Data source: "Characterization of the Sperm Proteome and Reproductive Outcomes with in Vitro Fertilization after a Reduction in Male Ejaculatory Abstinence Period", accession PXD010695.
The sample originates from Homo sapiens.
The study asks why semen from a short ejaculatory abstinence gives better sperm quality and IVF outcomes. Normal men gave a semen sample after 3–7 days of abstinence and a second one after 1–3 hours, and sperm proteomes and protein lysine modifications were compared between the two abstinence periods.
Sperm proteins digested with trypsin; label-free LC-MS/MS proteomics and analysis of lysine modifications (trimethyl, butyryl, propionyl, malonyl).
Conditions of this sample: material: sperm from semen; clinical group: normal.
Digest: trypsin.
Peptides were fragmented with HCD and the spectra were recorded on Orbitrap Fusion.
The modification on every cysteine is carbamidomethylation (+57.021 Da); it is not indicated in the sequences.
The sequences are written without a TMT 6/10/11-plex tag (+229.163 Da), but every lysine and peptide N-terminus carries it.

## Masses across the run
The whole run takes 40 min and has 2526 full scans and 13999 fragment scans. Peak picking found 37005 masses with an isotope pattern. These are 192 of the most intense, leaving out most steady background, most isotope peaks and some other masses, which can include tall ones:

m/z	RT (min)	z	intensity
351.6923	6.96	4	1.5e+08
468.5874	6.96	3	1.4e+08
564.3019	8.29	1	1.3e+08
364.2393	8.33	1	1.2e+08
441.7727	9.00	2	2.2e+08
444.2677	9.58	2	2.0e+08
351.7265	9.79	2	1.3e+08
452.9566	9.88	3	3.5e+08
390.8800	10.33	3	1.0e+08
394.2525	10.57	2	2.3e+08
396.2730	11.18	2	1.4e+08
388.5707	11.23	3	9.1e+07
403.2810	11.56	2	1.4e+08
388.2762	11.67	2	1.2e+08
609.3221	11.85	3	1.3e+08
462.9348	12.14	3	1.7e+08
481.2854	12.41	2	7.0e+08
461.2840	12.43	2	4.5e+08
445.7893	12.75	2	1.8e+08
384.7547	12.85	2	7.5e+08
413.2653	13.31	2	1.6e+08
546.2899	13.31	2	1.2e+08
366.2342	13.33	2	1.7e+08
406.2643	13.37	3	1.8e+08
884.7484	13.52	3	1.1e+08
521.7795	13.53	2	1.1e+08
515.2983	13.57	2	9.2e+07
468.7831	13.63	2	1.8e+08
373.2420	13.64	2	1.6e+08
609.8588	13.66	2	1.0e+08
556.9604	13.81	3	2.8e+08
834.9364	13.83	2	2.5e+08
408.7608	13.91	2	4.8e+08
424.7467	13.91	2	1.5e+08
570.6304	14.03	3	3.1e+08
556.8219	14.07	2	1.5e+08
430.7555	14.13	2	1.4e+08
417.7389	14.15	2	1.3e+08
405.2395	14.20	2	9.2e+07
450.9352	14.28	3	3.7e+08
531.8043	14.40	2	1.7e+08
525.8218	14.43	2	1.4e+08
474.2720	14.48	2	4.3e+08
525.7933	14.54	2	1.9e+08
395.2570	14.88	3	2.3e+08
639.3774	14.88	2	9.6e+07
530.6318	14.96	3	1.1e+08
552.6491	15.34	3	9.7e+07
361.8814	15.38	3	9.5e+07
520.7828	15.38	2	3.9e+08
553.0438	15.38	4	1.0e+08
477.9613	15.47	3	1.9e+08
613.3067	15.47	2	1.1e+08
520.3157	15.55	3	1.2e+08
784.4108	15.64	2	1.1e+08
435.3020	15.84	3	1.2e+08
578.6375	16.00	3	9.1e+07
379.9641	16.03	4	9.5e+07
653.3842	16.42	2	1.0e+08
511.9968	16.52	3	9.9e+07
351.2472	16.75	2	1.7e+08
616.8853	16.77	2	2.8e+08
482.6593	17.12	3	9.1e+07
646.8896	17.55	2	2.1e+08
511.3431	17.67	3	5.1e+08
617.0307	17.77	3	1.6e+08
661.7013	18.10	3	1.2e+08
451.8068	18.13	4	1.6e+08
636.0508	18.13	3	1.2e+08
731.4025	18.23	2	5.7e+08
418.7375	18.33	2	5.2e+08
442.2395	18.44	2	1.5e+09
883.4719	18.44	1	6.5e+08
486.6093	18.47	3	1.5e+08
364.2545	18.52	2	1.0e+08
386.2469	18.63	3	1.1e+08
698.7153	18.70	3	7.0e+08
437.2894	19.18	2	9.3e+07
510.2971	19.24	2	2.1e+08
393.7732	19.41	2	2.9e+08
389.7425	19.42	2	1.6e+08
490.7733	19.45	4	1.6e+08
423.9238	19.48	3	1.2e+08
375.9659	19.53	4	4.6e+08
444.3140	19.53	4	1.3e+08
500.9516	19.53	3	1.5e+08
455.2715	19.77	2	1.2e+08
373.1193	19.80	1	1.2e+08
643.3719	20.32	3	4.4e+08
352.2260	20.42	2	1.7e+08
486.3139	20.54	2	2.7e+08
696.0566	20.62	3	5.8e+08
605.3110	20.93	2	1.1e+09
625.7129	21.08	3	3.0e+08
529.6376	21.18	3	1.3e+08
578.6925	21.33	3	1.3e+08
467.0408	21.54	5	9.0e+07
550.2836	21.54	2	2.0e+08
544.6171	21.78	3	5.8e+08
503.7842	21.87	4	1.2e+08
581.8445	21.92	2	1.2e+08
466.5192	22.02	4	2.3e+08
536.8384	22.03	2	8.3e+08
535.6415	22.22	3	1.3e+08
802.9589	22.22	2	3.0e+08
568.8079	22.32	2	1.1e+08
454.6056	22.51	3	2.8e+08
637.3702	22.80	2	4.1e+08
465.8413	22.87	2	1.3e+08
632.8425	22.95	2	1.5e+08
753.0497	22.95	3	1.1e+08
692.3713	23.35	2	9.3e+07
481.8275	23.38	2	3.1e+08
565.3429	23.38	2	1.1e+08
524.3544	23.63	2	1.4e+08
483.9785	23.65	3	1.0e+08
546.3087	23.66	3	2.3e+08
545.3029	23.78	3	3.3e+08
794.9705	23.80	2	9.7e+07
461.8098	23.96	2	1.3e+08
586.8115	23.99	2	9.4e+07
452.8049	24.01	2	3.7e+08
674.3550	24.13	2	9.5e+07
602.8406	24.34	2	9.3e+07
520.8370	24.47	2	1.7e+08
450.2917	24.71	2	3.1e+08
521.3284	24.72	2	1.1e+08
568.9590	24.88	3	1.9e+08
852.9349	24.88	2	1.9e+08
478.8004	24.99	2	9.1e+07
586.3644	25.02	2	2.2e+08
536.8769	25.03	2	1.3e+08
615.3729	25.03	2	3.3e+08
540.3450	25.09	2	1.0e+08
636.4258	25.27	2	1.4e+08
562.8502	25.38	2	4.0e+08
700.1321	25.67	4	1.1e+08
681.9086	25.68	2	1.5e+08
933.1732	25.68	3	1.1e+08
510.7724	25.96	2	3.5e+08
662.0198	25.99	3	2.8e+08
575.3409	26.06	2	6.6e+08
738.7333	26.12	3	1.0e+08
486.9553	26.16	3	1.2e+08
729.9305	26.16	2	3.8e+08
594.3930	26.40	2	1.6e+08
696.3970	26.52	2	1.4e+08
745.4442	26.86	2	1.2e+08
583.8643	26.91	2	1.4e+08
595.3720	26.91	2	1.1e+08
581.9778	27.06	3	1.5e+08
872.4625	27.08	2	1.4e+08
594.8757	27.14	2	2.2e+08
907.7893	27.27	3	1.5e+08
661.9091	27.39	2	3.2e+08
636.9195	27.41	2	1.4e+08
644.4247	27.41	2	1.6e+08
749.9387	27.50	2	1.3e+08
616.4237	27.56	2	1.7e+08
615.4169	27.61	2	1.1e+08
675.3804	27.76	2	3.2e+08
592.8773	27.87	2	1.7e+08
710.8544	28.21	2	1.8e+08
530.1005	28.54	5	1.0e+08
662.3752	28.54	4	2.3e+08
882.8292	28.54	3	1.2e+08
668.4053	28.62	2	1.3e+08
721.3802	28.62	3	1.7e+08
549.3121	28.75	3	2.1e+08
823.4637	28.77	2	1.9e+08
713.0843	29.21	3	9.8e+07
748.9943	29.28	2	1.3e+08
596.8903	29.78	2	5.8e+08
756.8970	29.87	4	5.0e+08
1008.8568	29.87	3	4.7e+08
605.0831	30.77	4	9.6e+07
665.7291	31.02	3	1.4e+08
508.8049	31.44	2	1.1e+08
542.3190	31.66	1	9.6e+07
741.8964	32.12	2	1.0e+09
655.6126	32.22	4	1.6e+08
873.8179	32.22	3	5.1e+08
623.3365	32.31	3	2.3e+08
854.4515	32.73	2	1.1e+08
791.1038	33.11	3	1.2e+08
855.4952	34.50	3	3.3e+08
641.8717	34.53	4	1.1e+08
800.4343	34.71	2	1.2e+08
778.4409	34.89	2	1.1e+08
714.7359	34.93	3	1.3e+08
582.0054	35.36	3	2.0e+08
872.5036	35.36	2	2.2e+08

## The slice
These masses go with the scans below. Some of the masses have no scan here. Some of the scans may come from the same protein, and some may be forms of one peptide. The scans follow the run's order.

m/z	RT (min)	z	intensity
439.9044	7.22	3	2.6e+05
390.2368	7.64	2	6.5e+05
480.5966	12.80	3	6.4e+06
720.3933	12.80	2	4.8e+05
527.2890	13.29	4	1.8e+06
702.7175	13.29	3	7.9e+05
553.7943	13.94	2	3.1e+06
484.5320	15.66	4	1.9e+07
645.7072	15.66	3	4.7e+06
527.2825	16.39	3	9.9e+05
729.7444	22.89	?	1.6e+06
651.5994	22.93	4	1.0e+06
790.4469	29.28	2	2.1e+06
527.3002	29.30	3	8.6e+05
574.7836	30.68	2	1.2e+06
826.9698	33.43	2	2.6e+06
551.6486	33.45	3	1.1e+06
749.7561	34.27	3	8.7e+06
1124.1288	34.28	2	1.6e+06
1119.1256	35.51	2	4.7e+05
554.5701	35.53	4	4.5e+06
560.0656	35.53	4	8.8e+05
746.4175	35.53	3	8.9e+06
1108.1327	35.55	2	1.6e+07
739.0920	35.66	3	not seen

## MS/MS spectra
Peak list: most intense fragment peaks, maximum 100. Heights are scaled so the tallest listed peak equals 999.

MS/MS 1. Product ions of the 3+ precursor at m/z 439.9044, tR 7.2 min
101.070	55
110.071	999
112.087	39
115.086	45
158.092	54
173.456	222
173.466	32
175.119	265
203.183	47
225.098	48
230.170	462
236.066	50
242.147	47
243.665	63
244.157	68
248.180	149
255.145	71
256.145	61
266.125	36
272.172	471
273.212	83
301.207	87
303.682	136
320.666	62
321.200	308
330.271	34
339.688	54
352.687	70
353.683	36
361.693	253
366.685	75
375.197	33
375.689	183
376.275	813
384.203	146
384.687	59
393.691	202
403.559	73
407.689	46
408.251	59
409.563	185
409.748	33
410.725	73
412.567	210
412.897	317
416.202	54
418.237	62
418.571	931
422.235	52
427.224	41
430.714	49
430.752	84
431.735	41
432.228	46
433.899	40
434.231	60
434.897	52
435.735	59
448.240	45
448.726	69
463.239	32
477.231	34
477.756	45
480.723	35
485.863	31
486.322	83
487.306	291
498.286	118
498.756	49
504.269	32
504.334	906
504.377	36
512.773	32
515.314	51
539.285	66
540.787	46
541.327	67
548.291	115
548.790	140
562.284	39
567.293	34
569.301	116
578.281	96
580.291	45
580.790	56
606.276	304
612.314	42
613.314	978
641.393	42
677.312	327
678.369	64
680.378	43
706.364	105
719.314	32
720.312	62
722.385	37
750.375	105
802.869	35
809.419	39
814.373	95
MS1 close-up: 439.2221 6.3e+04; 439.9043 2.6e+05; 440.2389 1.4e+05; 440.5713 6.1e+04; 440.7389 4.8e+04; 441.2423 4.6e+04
Assigned peaks: 101.070: Imm-Q, 110.071: Imm-H, 230.170: intact tag, 244.157: y2-NH3 2+, 273.212: a1, 301.207: b1, 321.200: y3 2+, 376.275: y1, 407.689: b6 2+, 418.571: precursor-CH4SO 3+, 427.224: y6-NH3 2+, 433.899: precursor-H2O 3+, 434.231: precursor-NH3 3+, 435.735: y6 2+, 448.240: b2, 486.322: y2-H2O, 487.306: y2-NH3, 498.286: b4-CH4SO, 504.334: y2, 562.284: b4, 613.314: b5-CH4SO, 641.393: y3, 677.312: b5, 750.375: b6-CH4SO, 814.373: b6
Proposed peptide: AM[Oxidation]GGDHQK (high)
Protein: A-kinase anchor protein 12 (AKAP12, Q02952)

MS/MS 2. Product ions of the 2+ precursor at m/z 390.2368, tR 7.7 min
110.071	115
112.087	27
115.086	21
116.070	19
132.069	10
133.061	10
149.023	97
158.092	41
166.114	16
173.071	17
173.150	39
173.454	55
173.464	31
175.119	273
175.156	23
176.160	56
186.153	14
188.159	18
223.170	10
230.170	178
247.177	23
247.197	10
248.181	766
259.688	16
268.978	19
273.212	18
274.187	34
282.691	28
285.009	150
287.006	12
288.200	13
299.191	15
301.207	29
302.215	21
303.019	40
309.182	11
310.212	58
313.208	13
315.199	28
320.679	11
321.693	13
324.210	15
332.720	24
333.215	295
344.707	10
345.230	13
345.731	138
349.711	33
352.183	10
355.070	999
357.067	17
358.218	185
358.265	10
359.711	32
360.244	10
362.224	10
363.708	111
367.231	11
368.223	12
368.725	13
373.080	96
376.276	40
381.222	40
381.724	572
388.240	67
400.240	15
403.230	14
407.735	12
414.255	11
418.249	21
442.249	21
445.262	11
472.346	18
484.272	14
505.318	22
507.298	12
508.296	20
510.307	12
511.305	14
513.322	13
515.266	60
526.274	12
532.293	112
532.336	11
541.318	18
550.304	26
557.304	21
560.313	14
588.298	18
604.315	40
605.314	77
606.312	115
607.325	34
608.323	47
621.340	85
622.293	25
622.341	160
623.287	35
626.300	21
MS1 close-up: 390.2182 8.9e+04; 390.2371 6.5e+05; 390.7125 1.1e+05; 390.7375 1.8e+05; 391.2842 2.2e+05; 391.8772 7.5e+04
Assigned peaks: none made
Proposed peptide: unassigned

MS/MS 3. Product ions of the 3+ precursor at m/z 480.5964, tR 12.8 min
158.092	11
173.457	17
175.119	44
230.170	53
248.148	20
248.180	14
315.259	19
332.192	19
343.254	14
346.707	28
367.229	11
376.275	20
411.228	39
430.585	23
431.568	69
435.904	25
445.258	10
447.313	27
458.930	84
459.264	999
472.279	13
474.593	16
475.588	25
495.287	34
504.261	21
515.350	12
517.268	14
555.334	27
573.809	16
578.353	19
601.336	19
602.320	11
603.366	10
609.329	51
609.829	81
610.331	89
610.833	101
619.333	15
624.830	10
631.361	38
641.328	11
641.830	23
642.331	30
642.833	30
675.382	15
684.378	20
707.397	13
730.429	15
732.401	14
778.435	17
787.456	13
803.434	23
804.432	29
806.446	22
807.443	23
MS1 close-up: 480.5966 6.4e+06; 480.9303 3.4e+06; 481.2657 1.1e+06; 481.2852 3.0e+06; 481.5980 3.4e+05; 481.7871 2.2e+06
Assigned peaks: 158.092: y1-NH3, 175.119: y1, 230.170: intact tag, 315.259: a1, 343.254: b1, 346.707: y3 2+, 411.228: y4 2+, 459.264: precursor-CH4SO 3+, 472.279: b2-H2O, 474.593: precursor-H2O 3+, 515.350: y2-NH3, 555.334: b3-CH4SO, 619.333: b3, 675.382: y3-NH3, 684.378: b4-CH4SO, 803.434: y4-H2O
Proposed peptide: LM[Oxidation]EECKR (fairly high)
Protein: Vesicle-associated membrane protein-associated protein A (VAPA, Q9P0L0)

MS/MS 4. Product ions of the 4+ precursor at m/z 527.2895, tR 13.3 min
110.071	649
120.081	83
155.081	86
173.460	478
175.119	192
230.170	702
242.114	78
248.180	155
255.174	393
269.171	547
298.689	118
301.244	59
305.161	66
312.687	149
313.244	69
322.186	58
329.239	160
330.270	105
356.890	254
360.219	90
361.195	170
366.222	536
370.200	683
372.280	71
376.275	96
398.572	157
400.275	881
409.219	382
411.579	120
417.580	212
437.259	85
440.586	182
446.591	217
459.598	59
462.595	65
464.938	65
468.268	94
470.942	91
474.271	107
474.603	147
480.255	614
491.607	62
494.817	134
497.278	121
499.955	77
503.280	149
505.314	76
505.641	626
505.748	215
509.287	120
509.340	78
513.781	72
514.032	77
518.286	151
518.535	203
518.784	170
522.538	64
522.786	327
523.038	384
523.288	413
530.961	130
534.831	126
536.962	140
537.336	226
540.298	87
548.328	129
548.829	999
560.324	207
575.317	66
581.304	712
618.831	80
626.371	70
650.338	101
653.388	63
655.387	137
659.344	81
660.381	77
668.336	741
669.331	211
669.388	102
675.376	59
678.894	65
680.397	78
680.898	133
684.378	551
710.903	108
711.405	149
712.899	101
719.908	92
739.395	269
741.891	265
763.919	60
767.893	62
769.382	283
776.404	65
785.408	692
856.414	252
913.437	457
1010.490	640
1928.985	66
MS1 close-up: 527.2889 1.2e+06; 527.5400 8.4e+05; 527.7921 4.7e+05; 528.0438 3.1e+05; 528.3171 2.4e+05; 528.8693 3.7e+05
Assigned peaks: 110.071: Imm-H, 120.081: Imm-F, 155.081: int(PG), 175.119: y1, 230.170: intact tag, 242.114: int(PGS), 269.171: b3 2+, 301.244: a1, 305.161: y2-NH3, 312.687: b4 2+, 322.186: y2, 329.239: b1, 361.195: b5-H2O 2+, 366.222: b6 3+, 370.200: b5 2+, 372.280: a2, 398.572: b7 3+, 400.275: b2, 409.219: y3, 417.580: b8 3+, 446.591: b9 3+, 480.255: y4, 505.748: y10 2+, 509.287: b11 3+, 509.340: a3, 522.786: precursor-H2O 4+, 523.038: precursor-H2O 4+ isotope, 523.288: precursor-H2O 4+ 2nd isotope, 537.336: b3, 548.829: b6 2+, 560.324: int(SDK), 581.304: y5, 660.381: b9-H2O 2+, 668.336: y6, 669.388: b9 2+, 675.376: y11-H2O 2+, 684.378: y11 2+, 710.903: b10-H2O 2+, 711.405: b10-H2O 2+ isotope, 719.908: b10 2+, 739.395: b5, 741.891: y12 2+, 769.382: y7, 776.404: y13-H2O 2+, 785.408: y13 2+, 856.414: y8, 913.437: y9, 1010.490: y10
Proposed peptide: VAHSDKPGSTSTASFR (high)
Protein: Vesicle-associated membrane protein-associated protein A (VAPA, Q9P0L0)

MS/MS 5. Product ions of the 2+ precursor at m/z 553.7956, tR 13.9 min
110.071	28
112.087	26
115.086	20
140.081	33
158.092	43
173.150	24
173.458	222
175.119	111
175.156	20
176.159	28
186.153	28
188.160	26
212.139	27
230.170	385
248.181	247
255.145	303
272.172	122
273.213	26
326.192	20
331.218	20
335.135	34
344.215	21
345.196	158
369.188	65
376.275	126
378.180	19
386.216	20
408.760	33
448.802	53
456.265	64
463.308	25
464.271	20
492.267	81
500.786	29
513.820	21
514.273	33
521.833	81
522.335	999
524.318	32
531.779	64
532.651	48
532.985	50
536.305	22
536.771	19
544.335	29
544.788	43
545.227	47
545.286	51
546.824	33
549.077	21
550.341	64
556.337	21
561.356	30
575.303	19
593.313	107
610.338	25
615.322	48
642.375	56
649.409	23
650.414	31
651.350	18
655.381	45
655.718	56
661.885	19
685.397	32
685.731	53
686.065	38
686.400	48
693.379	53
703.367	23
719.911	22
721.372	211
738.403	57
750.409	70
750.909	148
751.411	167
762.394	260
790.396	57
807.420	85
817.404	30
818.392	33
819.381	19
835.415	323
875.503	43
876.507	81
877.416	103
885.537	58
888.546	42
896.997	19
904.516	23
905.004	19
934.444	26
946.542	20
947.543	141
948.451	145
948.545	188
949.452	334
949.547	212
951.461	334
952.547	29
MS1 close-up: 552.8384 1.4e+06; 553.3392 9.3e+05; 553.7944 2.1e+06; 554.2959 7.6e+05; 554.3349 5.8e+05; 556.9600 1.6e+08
Assigned peaks: 112.087: Imm-R-NH3, 158.092: y1-NH3, 175.119: y1, 230.170: intact tag, 255.145: y2-NH3, 272.172: y2, 345.196: b1, 369.188: y3-NH3, 386.216: y3, 464.271: a2, 492.267: b2, 514.273: y4, 544.788: precursor-H2O 2+, 545.286: precursor-NH3 2+, 575.303: b3-H2O, 593.313: b3, 615.322: y5, 693.379: a4, 703.367: b4-H2O, 721.372: b4, 762.394: y6, 807.420: a5, 817.404: b5-H2O, 818.392: b5-NH3, 835.415: b5
Proposed peptide: DFTQNPR (high)
Protein: Ropporin-1B (ROPN1B, Q9BZX4) (or a close relative)

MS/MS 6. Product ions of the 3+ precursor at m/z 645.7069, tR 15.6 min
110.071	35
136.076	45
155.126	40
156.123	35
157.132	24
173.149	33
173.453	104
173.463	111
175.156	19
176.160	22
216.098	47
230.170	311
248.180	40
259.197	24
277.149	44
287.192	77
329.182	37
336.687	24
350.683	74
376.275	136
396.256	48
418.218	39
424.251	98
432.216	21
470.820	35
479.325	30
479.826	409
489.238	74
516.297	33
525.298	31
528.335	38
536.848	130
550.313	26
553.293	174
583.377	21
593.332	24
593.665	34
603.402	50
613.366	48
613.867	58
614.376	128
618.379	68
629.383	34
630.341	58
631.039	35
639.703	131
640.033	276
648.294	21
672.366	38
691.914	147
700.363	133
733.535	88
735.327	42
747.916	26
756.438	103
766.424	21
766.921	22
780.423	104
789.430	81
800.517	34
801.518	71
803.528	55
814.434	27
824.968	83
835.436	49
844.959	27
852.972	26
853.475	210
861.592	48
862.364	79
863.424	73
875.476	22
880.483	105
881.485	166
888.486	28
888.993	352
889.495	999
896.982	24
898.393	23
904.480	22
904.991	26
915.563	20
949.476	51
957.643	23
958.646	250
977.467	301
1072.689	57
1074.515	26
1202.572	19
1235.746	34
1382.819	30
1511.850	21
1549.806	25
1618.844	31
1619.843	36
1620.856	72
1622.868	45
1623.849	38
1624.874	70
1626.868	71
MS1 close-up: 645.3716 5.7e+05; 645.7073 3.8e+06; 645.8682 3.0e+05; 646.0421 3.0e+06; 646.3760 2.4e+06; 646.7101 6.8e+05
Assigned peaks: 110.071: Imm-H, 136.076: Imm-Y, 230.170: intact tag, 259.197: a1, 277.149: b3 2+, 287.192: b1, 350.683: b4 2+, 376.275: y1, 396.256: a2, 424.251: b2, 432.216: b5 2+, 479.826: y4 2+, 489.238: b6 2+, 525.298: a3, 528.335: y5-NH3 2+, 536.848: y5 2+, 550.313: y9 3+, 553.293: b3, 583.377: int(PQK), 618.379: y6 2+, 639.703: precursor-H2O 3+, 640.033: precursor-NH3 3+, 672.366: a4, 691.914: y7 2+, 700.363: b4, 733.535: y2, 747.916: y8-NH3 2+, 756.438: y8 2+, 780.423: b9 2+, 824.968: y9 2+, 861.592: y3, 863.424: b5, 949.476: a6, 958.646: y4, 977.467: b6, 1072.689: y5, 1074.515: b7, 1202.572: b8, 1235.746: y6, 1382.819: y7, 1511.850: y8
Proposed peptide: GHEFYNPQKK (high)
Protein: mRNA export factor RAE1 (RAE1, P78406)

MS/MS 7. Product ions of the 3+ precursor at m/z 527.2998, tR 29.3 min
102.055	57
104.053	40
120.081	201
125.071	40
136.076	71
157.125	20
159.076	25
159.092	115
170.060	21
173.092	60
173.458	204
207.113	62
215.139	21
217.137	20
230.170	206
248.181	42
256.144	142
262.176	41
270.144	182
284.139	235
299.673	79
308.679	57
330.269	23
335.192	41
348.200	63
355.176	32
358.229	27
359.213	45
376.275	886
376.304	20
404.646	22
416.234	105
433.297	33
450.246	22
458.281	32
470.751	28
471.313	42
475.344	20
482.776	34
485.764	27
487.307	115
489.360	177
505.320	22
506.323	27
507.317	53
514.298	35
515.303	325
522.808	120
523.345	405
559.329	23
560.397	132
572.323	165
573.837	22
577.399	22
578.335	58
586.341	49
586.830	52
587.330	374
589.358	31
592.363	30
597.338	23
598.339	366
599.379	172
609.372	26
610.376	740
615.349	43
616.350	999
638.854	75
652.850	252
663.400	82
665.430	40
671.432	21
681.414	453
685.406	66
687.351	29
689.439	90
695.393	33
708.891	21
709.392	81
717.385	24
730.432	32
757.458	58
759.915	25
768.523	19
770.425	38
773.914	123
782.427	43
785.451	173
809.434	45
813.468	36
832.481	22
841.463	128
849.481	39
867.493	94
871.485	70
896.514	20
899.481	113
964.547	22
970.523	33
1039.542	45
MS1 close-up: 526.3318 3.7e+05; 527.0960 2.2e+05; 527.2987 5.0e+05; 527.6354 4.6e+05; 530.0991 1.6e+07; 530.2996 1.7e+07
Assigned peaks: 102.055: Imm-E, 120.081: Imm-F, 159.076: int(AS), 159.092: Imm-W, 230.170: intact tag, 256.144: int(PW-CO), 262.176: y2 2+, 284.139: int(PW), 355.176: int(PWA), 359.213: b1, 376.275: y1, 416.234: b2, 482.776: y6 2+, 487.307: a3, 506.323: y2-NH3, 515.303: b3, 523.345: y2, 592.363: y3-H2O, 598.339: b4-H2O, 610.376: y3, 616.350: b4, 663.400: y4-H2O, 681.414: y4, 695.393: b5-H2O, 849.481: y5-H2O, 867.493: y5, 871.485: a6, 899.481: b6, 964.547: y6, 970.523: b7, 1039.542: b8-H2O
Proposed peptide: EGVTPWASFK (high)
Protein: A-kinase anchor protein 12 (AKAP12, Q02952)

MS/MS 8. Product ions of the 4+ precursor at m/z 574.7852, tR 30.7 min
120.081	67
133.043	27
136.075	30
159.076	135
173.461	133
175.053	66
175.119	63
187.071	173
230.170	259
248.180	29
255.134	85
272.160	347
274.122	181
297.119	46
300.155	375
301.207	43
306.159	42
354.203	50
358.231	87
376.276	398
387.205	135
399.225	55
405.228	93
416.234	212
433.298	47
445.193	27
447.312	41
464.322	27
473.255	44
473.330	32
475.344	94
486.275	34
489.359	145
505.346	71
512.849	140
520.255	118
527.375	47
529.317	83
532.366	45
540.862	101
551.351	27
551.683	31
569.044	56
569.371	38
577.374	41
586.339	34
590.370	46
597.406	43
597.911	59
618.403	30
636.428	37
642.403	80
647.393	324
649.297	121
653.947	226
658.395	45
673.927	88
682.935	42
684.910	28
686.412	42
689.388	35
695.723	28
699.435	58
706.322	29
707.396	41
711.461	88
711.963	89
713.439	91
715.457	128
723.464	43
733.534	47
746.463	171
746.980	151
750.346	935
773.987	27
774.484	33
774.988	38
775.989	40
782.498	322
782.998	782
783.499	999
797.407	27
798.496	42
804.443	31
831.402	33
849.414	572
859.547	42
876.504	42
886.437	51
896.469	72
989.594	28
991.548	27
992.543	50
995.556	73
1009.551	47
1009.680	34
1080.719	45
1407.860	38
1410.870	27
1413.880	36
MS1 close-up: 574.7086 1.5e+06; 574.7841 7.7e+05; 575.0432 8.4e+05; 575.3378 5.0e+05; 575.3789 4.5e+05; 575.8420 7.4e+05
Assigned peaks: none made
Proposed peptide: unknown
A peptide near this m/z would explain some peaks: ADLIAYLKK (3+), giving 376.276: y1, 416.234: b2, 529.317: b3, 642.403: b4, 713.439: b5, 733.534: y2, 876.504: b6, 1009.680: y4, 1080.719: y5

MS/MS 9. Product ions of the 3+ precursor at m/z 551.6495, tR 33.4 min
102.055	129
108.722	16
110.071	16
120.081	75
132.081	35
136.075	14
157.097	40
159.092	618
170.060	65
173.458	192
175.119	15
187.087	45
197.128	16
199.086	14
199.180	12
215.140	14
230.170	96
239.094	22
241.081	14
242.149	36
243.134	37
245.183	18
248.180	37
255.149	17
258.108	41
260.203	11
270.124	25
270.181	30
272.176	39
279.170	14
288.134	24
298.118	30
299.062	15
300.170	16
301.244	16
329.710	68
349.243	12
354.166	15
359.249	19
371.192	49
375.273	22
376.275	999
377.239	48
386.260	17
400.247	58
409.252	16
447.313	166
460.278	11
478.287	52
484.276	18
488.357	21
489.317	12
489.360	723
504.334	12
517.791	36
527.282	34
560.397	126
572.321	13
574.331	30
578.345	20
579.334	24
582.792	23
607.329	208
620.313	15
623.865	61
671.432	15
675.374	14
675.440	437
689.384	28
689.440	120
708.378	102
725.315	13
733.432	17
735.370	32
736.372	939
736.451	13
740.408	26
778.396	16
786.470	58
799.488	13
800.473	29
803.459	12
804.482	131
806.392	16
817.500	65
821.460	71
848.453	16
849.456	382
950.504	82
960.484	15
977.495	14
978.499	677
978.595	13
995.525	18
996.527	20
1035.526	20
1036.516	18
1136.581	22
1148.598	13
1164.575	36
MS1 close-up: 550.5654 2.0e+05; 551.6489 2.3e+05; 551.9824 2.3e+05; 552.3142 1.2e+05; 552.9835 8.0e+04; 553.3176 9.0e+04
Assigned peaks: 102.055: Imm-E, 120.081: Imm-F, 159.092: Imm-W, 215.140: int(EI-CO), 230.170: intact tag, 243.134: int(EI), 245.183: y2 2+, 272.176: int(WL-CO), 300.170: int(WL), 329.710: y3-NH3 2+, 349.243: a1, 359.249: y1-NH3, 376.275: y1, 377.239: b1, 460.278: b2-H2O, 478.287: b2, 489.360: y2, 579.334: a3, 607.329: b3, 675.440: y3, 708.378: a4, 736.372: b4, 786.470: y4-H2O, 804.482: y4, 821.460: a5, 849.456: b5, 950.504: a6, 960.484: b6-H2O, 978.499: b6, 1136.581: a7, 1164.575: b7
Proposed peptide: FTEEIEWLK (high)
Protein: Ropporin-1B (ROPN1B, Q9BZX4) (or a close relative)

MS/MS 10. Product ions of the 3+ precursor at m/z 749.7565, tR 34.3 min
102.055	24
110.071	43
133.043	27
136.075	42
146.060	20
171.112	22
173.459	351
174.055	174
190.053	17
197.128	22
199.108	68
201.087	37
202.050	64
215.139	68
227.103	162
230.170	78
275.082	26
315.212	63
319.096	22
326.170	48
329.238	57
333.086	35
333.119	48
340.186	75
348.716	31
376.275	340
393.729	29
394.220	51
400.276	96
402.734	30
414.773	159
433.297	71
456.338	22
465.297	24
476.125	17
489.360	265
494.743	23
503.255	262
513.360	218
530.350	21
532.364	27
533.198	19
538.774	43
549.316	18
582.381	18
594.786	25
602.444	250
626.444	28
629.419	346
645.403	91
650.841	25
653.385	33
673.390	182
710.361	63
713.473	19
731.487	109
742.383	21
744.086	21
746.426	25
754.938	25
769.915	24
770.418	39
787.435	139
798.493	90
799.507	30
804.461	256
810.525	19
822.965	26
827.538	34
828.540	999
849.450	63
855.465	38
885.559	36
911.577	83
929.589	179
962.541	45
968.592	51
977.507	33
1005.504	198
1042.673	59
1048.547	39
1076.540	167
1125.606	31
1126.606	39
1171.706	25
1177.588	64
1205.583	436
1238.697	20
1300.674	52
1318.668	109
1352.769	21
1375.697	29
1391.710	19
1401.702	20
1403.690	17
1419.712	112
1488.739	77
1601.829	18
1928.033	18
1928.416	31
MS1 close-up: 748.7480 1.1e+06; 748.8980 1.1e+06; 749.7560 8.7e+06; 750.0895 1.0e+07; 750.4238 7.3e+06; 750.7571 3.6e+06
Assigned peaks: 102.055: Imm-E, 133.043: Imm-C(cam), 171.112: int(TP-CO), 197.128: int(LT-H2O), 199.108: int(TP), 201.087: int(AE), 215.139: int(LT), 227.103: int(PE), 230.170: intact tag, 275.082: int(CN), 329.238: b1, 333.119: int(NW[Dioxidation]), 340.186: int(PEL), 376.275: y1, 400.276: b2, 414.773: y5 2+, 465.297: y6 2+, 489.360: y2, 513.360: b3, 533.198: int(NW[Dioxidation]AE), 602.444: y3, 673.390: b4, 713.473: y4-H2O, 731.487: y4, 787.435: b5, 810.525: y5-H2O, 828.540: y5, 911.577: y6-H2O, 929.589: y6, 977.507: a6, 1005.504: b6, 1042.673: y7, 1048.547: a7, 1076.540: b7, 1171.706: y8, 1177.588: a8, 1205.583: b8, 1318.668: b9, 1401.702: b10-H2O, 1419.712: b10
Proposed peptide: VALCNW[Dioxidation]AELTPELLK (fairly high)
Protein: Ropporin-1B (ROPN1B, Q9BZX4)

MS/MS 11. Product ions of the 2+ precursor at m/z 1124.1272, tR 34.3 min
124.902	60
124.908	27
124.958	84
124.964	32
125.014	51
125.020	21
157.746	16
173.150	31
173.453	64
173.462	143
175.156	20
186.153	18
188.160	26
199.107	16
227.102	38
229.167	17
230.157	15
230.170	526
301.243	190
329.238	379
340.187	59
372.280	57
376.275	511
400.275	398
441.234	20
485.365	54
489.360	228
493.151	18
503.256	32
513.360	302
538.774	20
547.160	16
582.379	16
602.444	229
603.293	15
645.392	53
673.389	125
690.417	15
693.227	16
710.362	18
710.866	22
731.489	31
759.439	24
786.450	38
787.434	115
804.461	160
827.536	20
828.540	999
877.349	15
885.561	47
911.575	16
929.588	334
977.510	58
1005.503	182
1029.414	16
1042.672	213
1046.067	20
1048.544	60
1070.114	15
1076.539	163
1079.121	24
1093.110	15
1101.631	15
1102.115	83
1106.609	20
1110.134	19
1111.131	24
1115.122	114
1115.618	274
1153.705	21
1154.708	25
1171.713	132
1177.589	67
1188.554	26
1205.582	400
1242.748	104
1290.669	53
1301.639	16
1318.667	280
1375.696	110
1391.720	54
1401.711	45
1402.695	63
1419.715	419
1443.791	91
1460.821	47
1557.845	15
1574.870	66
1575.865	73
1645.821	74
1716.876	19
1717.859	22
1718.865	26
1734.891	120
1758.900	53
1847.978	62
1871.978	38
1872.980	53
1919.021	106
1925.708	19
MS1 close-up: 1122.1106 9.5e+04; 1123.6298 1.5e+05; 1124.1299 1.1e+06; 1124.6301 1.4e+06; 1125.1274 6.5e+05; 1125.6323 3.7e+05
The same neutral mass as scan 10, at another charge and at about the same time. The peaks in common include that scan's y1, y2, y3, y4, y5, y6, y7 and y8.
Assigned peaks: 199.107: int(TP), 227.102: int(PE), 230.170: intact tag, 301.243: a1, 329.238: b1, 340.187: int(PEL), 372.280: a2, 376.275: y1, 400.275: b2, 441.234: int(ELTP), 485.365: a3, 489.360: y2, 493.151: int(CNW[Dioxidation]), 513.360: b3, 602.444: y3, 645.392: a4, 673.389: b4, 731.489: y4, 759.439: a5, 787.434: b5, 828.540: y5, 911.575: y6-H2O, 929.588: y6, 977.510: a6, 1005.503: b6, 1042.672: y7, 1048.544: a7, 1076.539: b7, 1115.122: precursor-H2O 2+, 1115.618: precursor-NH3 2+, 1153.705: y8-H2O, 1154.708: y8-H2O isotope, 1171.713: y8, 1177.589: a8, 1188.554: b8-NH3, 1205.582: b8, 1242.748: y9, 1290.669: a9, 1301.639: b9-NH3, 1318.667: b9, 1391.720: a10, 1401.711: b10-H2O, 1402.695: b10-NH3, 1419.715: b10, 1443.791: y10-NH3, 1460.821: y10, 1557.845: y11-NH3, 1574.870: y11, 1575.865: y11 isotope, 1645.821: b12, 1716.876: y12-H2O, 1717.859: y12-NH3, 1718.865: y12-NH3 isotope, 1734.891: y12, 1758.900: b13, 1847.978: y13, 1871.978: b14, 1872.980: b14 isotope, 1919.021: y14
Proposed peptide: VALCNW[Dioxidation]AELTPELLK (fairly high)
Protein: Ropporin-1B (ROPN1B, Q9BZX4)

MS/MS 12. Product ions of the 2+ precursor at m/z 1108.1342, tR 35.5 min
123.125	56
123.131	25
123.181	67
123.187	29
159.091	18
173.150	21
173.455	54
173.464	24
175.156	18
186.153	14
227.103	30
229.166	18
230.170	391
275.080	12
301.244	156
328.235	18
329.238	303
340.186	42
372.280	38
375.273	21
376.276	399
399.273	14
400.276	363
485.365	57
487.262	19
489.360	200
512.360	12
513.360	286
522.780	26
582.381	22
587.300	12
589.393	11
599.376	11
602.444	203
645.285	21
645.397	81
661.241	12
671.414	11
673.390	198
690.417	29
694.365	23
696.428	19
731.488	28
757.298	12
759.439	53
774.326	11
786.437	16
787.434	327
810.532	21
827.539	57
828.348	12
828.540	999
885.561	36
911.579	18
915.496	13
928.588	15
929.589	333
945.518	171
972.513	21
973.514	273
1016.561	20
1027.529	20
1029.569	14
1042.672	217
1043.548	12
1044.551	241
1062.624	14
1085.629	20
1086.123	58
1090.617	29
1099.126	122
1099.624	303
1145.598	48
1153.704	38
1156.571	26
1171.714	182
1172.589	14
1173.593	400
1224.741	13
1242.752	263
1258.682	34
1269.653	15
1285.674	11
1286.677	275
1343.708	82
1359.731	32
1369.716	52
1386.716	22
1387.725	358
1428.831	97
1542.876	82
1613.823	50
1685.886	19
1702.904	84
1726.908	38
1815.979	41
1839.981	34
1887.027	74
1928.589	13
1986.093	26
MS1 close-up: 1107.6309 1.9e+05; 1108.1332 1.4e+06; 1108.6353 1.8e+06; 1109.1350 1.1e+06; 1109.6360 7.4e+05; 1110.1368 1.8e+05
Against scan 11, the neutral mass is about 31.99 Da lighter. Shared peaks include scan 11's y2, y3, y4, y5, y6, y7, y8 and y9. Shifted by that mass: scan 11's b6 to 973.514, b7 to 1044.551, b8 to 1173.593, b9 to 1286.677, b10 to 1387.725.
Assigned peaks: 159.091: Imm-W, 227.103: int(PE), 230.170: intact tag, 275.080: int(CN), 301.244: a1, 329.238: b1, 340.186: int(PEL), 372.280: a2, 376.276: y1, 400.276: b2, 485.365: a3, 489.360: y2, 513.360: b3, 602.444: y3, 645.397: a4, 673.390: b4, 731.488: y4, 759.439: a5, 787.434: b5, 810.532: y5-H2O, 828.540: y5, 911.579: y6-H2O, 929.589: y6, 945.518: a6, 973.514: b6, 1016.561: a7, 1027.529: b7-NH3, 1042.672: y7, 1044.551: b7, 1099.126: precursor-H2O 2+, 1099.624: precursor-NH3 2+, 1145.598: a8, 1153.704: y8-H2O, 1156.571: b8-NH3, 1171.714: y8, 1173.593: b8, 1224.741: y9-H2O, 1242.752: y9, 1258.682: a9, 1269.653: b9-NH3, 1286.677: b9, 1359.731: a10, 1369.716: b10-H2O, 1387.725: b10, 1428.831: y10, 1542.876: y11, 1613.823: b12, 1685.886: y12-NH3, 1702.904: y12, 1726.908: b13, 1815.979: y13, 1839.981: b14, 1887.027: y14
Proposed peptide: VALCNWAELTPELLK (high)
Protein: Ropporin-1B (ROPN1B, Q9BZX4)

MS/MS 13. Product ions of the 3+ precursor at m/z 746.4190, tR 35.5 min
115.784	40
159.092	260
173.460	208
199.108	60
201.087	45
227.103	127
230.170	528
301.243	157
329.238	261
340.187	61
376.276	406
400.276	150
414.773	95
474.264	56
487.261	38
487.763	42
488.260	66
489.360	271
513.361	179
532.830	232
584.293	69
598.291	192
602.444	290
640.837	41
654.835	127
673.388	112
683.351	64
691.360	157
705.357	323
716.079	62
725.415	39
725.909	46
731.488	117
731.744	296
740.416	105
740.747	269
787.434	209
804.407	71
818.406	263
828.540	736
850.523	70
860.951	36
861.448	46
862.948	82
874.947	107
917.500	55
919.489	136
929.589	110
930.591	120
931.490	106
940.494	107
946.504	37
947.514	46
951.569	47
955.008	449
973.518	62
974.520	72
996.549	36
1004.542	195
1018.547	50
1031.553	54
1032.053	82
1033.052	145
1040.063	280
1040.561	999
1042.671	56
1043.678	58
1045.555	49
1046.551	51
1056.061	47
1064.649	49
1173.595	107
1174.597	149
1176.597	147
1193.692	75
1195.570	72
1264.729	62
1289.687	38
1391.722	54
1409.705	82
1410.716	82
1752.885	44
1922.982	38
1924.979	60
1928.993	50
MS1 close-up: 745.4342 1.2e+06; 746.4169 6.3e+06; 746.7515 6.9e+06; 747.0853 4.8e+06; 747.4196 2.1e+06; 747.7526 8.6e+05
Compared with scan 12, this peptide measures about 21.98 Da heavier. The peaks in common include that scan's b6, y1, y2, y3, y4, y5, y6 and y7. Shifted by that mass: scan 12's b8 to 1195.570, b10 to 1409.705, y8 to 1193.692, y9 to 1264.729.
Assigned peaks: 159.092: Imm-W, 199.108: int(TP), 227.103: int(PE), 230.170: intact tag, 301.243: a1, 329.238: b1, 340.187: int(PEL), 376.276: y1, 400.276: b2, 414.773: y5 2+, 489.360: y2, 513.361: b3, 602.444: y3, 673.388: b4, 725.909: y10 2+, 731.488: y4, 740.416: precursor-H2O 3+, 740.747: precursor-NH3 3+, 787.434: b5, 828.540: y5, 862.948: y12 2+, 919.489: y13 2+, 929.589: y6, 930.591: y6 isotope, 955.008: y14 2+, 973.518: b6, 974.520: b6 isotope, 1042.671: y7, 1043.678: y7 isotope, 1193.692: y8, 1195.570: b8, 1264.729: y9, 1409.705: b10, 1410.716: b10 isotope
Proposed peptide: VALCNWAELTPELLK + a sodium ion in place of a proton (+21.982 Da) (site open) (fairly high)
Protein: Ropporin-1B (ROPN1B, Q9BZX4)

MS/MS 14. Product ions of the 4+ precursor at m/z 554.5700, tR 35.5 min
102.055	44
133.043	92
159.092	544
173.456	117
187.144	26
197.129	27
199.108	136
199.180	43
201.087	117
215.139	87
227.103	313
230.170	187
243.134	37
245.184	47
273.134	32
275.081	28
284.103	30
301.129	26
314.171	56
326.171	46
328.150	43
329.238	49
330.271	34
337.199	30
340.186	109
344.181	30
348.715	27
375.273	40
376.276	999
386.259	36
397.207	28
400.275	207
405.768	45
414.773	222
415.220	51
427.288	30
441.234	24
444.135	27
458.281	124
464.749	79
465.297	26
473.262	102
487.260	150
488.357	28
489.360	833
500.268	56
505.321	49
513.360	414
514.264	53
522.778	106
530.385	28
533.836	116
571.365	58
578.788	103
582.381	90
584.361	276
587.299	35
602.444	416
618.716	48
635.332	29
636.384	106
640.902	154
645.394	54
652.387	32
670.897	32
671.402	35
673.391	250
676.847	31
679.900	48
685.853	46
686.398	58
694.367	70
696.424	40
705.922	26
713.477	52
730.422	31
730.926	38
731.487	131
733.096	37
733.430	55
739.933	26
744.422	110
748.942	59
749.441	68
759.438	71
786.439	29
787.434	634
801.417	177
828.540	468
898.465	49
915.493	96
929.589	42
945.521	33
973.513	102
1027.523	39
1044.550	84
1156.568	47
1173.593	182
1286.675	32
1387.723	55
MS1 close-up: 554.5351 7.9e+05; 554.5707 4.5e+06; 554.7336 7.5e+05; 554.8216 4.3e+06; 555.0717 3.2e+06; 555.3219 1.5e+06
The same neutral mass as scan 12, at another charge and at about the same time. The peaks in common include scan 12's b9, b10, y1, y2, y3, y4, y5 and y6.
Assigned peaks: 102.055: Imm-E, 133.043: Imm-C(cam), 159.092: Imm-W, 187.144: int(LT-CO), 197.129: int(LT-H2O), 199.108: int(TP), 201.087: int(AE), 215.139: int(LT), 227.103: int(PE), 230.170: intact tag, 243.134: int(EL), 245.184: y2 2+, 273.134: int(NW-CO), 275.081: int(CN), 301.129: int(NW), 314.171: int(AEL), 326.171: int(ELT-H2O), 328.150: int(TPE), 329.238: b1, 340.186: int(PEL), 344.181: int(ELT), 376.276: y1, 400.275: b2, 405.768: y5-H2O 2+, 414.773: y5 2+, 415.220: int(AELT), 441.234: int(ELTP), 465.297: y6 2+, 489.360: y2, 513.360: b3, 602.444: y3, 645.394: a4, 673.391: b4, 713.477: y4-H2O, 731.487: y4, 759.438: a5, 787.434: b5, 828.540: y5, 929.589: y6, 945.521: a6, 973.513: b6, 1027.523: b7-NH3, 1044.550: b7, 1156.568: b8-NH3, 1173.593: b8, 1286.675: b9, 1387.723: b10
Proposed peptide: VALCNWAELTPELLK (high)
Protein: Ropporin-1B (ROPN1B, Q9BZX4)

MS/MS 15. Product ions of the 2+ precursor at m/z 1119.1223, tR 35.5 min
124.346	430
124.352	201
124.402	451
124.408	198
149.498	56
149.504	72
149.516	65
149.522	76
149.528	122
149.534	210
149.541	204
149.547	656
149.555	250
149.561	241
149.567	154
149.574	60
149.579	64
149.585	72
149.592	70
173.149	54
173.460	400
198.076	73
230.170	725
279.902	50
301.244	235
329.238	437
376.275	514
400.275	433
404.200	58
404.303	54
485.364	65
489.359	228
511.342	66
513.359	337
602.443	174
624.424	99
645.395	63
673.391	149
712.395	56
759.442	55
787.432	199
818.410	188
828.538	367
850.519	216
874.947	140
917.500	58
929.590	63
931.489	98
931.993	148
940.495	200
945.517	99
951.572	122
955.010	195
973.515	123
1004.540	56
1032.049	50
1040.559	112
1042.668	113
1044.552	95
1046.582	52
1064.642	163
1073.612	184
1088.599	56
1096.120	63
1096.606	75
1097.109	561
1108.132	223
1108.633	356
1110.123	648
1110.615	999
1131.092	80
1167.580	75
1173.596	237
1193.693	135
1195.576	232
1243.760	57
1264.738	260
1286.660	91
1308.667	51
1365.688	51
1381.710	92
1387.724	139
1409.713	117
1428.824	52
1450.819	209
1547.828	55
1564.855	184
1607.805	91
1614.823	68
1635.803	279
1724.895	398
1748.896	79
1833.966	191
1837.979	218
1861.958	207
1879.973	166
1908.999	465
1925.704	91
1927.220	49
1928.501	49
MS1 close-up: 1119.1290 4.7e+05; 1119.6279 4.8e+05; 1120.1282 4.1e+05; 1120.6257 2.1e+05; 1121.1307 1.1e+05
Same neutral mass as scan 13, at another charge and at about the same time. A modification may sit on another residue here, which would move the fragments between the two sites. Recurring here: scan 13's b5, b6, y1, y2, y3, y8, y9 and y14 2+.
Assigned peaks: 230.170: intact tag, 301.244: a1, 329.238: b1, 376.275: y1, 400.275: b2, 485.364: a3, 489.359: y2, 513.359: b3, 602.443: y3, 645.395: a4, 673.391: b4, 759.442: a5, 787.432: b5, 850.519: y5, 945.517: a6, 951.572: y6, 955.010: y14 2+, 973.515: b6, 1044.552: b7, 1064.642: y7, 1110.123: precursor-H2O 2+, 1110.615: precursor-NH3 2+, 1173.596: b8, 1193.693: y8, 1264.738: y9, 1286.660: b9, 1387.724: b10, 1450.819: y10, 1547.828: y11-NH3, 1564.855: y11, 1607.805: a12, 1635.803: b12, 1724.895: y12, 1748.896: b13, 1833.966: a14, 1837.979: y13, 1861.958: b14, 1908.999: y14
Proposed peptide: VALCNWAELTPELLK and a sodium ion in place of a proton (+21.982 Da), position not fixed by the fragments (fairly high)
Protein: Ropporin-1B (ROPN1B, Q9BZX4)

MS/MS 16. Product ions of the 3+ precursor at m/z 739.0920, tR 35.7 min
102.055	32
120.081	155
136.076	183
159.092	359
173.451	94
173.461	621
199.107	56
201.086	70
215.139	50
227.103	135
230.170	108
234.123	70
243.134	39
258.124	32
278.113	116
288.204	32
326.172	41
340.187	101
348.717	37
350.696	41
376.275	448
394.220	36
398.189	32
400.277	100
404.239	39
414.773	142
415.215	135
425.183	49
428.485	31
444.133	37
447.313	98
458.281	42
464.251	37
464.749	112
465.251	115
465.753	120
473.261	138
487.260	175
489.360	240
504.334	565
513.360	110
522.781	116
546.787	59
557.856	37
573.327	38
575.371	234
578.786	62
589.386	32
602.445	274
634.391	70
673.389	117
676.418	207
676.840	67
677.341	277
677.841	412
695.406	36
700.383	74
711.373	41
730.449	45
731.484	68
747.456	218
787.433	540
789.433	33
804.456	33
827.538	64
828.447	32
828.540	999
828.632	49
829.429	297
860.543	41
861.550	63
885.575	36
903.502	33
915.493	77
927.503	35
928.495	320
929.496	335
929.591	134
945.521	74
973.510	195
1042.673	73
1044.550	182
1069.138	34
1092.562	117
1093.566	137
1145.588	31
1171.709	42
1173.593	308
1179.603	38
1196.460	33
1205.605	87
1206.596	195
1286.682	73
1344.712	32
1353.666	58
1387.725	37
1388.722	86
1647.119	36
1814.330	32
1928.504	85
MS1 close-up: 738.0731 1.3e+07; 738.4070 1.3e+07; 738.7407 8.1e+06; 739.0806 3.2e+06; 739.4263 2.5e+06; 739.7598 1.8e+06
The same neutral mass as scan 12, at another charge and at about the same time. Shared peaks include that scan's y1, y2, y3, y4, y5, y6, y7 and y8.
Assigned peaks: 102.055: Imm-E, 159.092: Imm-W, 230.170: intact tag, 340.187: int(PEL), 376.275: y1, 400.277: b2, 414.773: y5 2+, 489.360: y2, 513.360: b3, 602.445: y3, 673.389: b4, 731.484: y4, 787.433: b5, 828.540: y5, 929.591: y6, 945.521: a6, 973.510: b6, 1042.673: y7, 1044.550: b7, 1171.709: y8, 1173.593: b8, 1286.682: b9, 1387.725: b10
Proposed peptide: VALCNWAELTPELLK (high)
Protein: Ropporin-1B (ROPN1B, Q9BZX4)
Probable second peptide in the scan: DINQEVYNFLATAGAK (3+), giving 447.313: y2, 458.281: b2, 504.334: y3, 575.371: y4, 676.418: y5, 700.383: b4, 747.456: y6, 829.429: b5, 860.543: y7, 928.495: b6, 1205.605: b8

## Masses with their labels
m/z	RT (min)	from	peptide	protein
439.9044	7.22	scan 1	AM[Oxidation]GGDHQK	AKAP12
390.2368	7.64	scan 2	unknown	-
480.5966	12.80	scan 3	LM[Oxidation]EECKR	VAPA
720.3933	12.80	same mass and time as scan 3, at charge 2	LM[Oxidation]EECKR	VAPA
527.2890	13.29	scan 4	VAHSDKPGSTSTASFR	VAPA
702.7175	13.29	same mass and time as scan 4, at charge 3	VAHSDKPGSTSTASFR	VAPA
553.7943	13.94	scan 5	DFTQNPR	ROPN1B (or a close relative)
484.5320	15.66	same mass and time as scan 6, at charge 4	GHEFYNPQKK	RAE1
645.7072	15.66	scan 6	GHEFYNPQKK	RAE1
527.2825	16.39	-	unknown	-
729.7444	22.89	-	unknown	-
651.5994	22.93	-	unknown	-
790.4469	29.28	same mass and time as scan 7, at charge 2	EGVTPWASFK	AKAP12
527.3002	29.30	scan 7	EGVTPWASFK	AKAP12
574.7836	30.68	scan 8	unknown	-
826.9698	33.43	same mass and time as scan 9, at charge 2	FTEEIEWLK	ROPN1B (or a close relative)
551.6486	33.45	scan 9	FTEEIEWLK	ROPN1B (or a close relative)
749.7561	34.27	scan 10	VALCNW[Dioxidation]AELTPELLK	ROPN1B
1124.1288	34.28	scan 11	VALCNW[Dioxidation]AELTPELLK	ROPN1B
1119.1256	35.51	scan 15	VALCNWAELTPELLK + a sodium ion in place of a proton (+21.982 Da) (site open)	ROPN1B
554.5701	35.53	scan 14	VALCNWAELTPELLK	ROPN1B
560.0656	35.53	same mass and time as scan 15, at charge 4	VALCNWAELTPELLK with a sodium ion in place of a proton (+21.982 Da) (unlocalised)	ROPN1B
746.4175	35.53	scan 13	VALCNWAELTPELLK and a sodium ion in place of a proton (+21.982 Da), position not fixed by the fragments	ROPN1B
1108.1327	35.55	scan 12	VALCNWAELTPELLK	ROPN1B
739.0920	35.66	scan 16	VALCNWAELTPELLK	ROPN1B

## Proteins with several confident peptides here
- Scans 1 and 7: 2 peptides of A-kinase anchor protein 12 (AKAP12, Q02952). These scans cover residues 605-614 and 706-713 of its 1782 residues.
- Scans 3 and 4: 2 peptides of Vesicle-associated membrane protein-associated protein A (VAPA, Q9P0L0). These scans cover residues 175-181 and 206-221 of its 249 residues.
- Scans 5, 9, 10, 11, 12, 13, 14, 15 and 16: 3 peptides of Ropporin-1B (ROPN1B, Q9BZX4). These scans cover residues 59-73, 113-121 and 202-208 of its 212 residues. 2 of the peptides could also come from a close relative.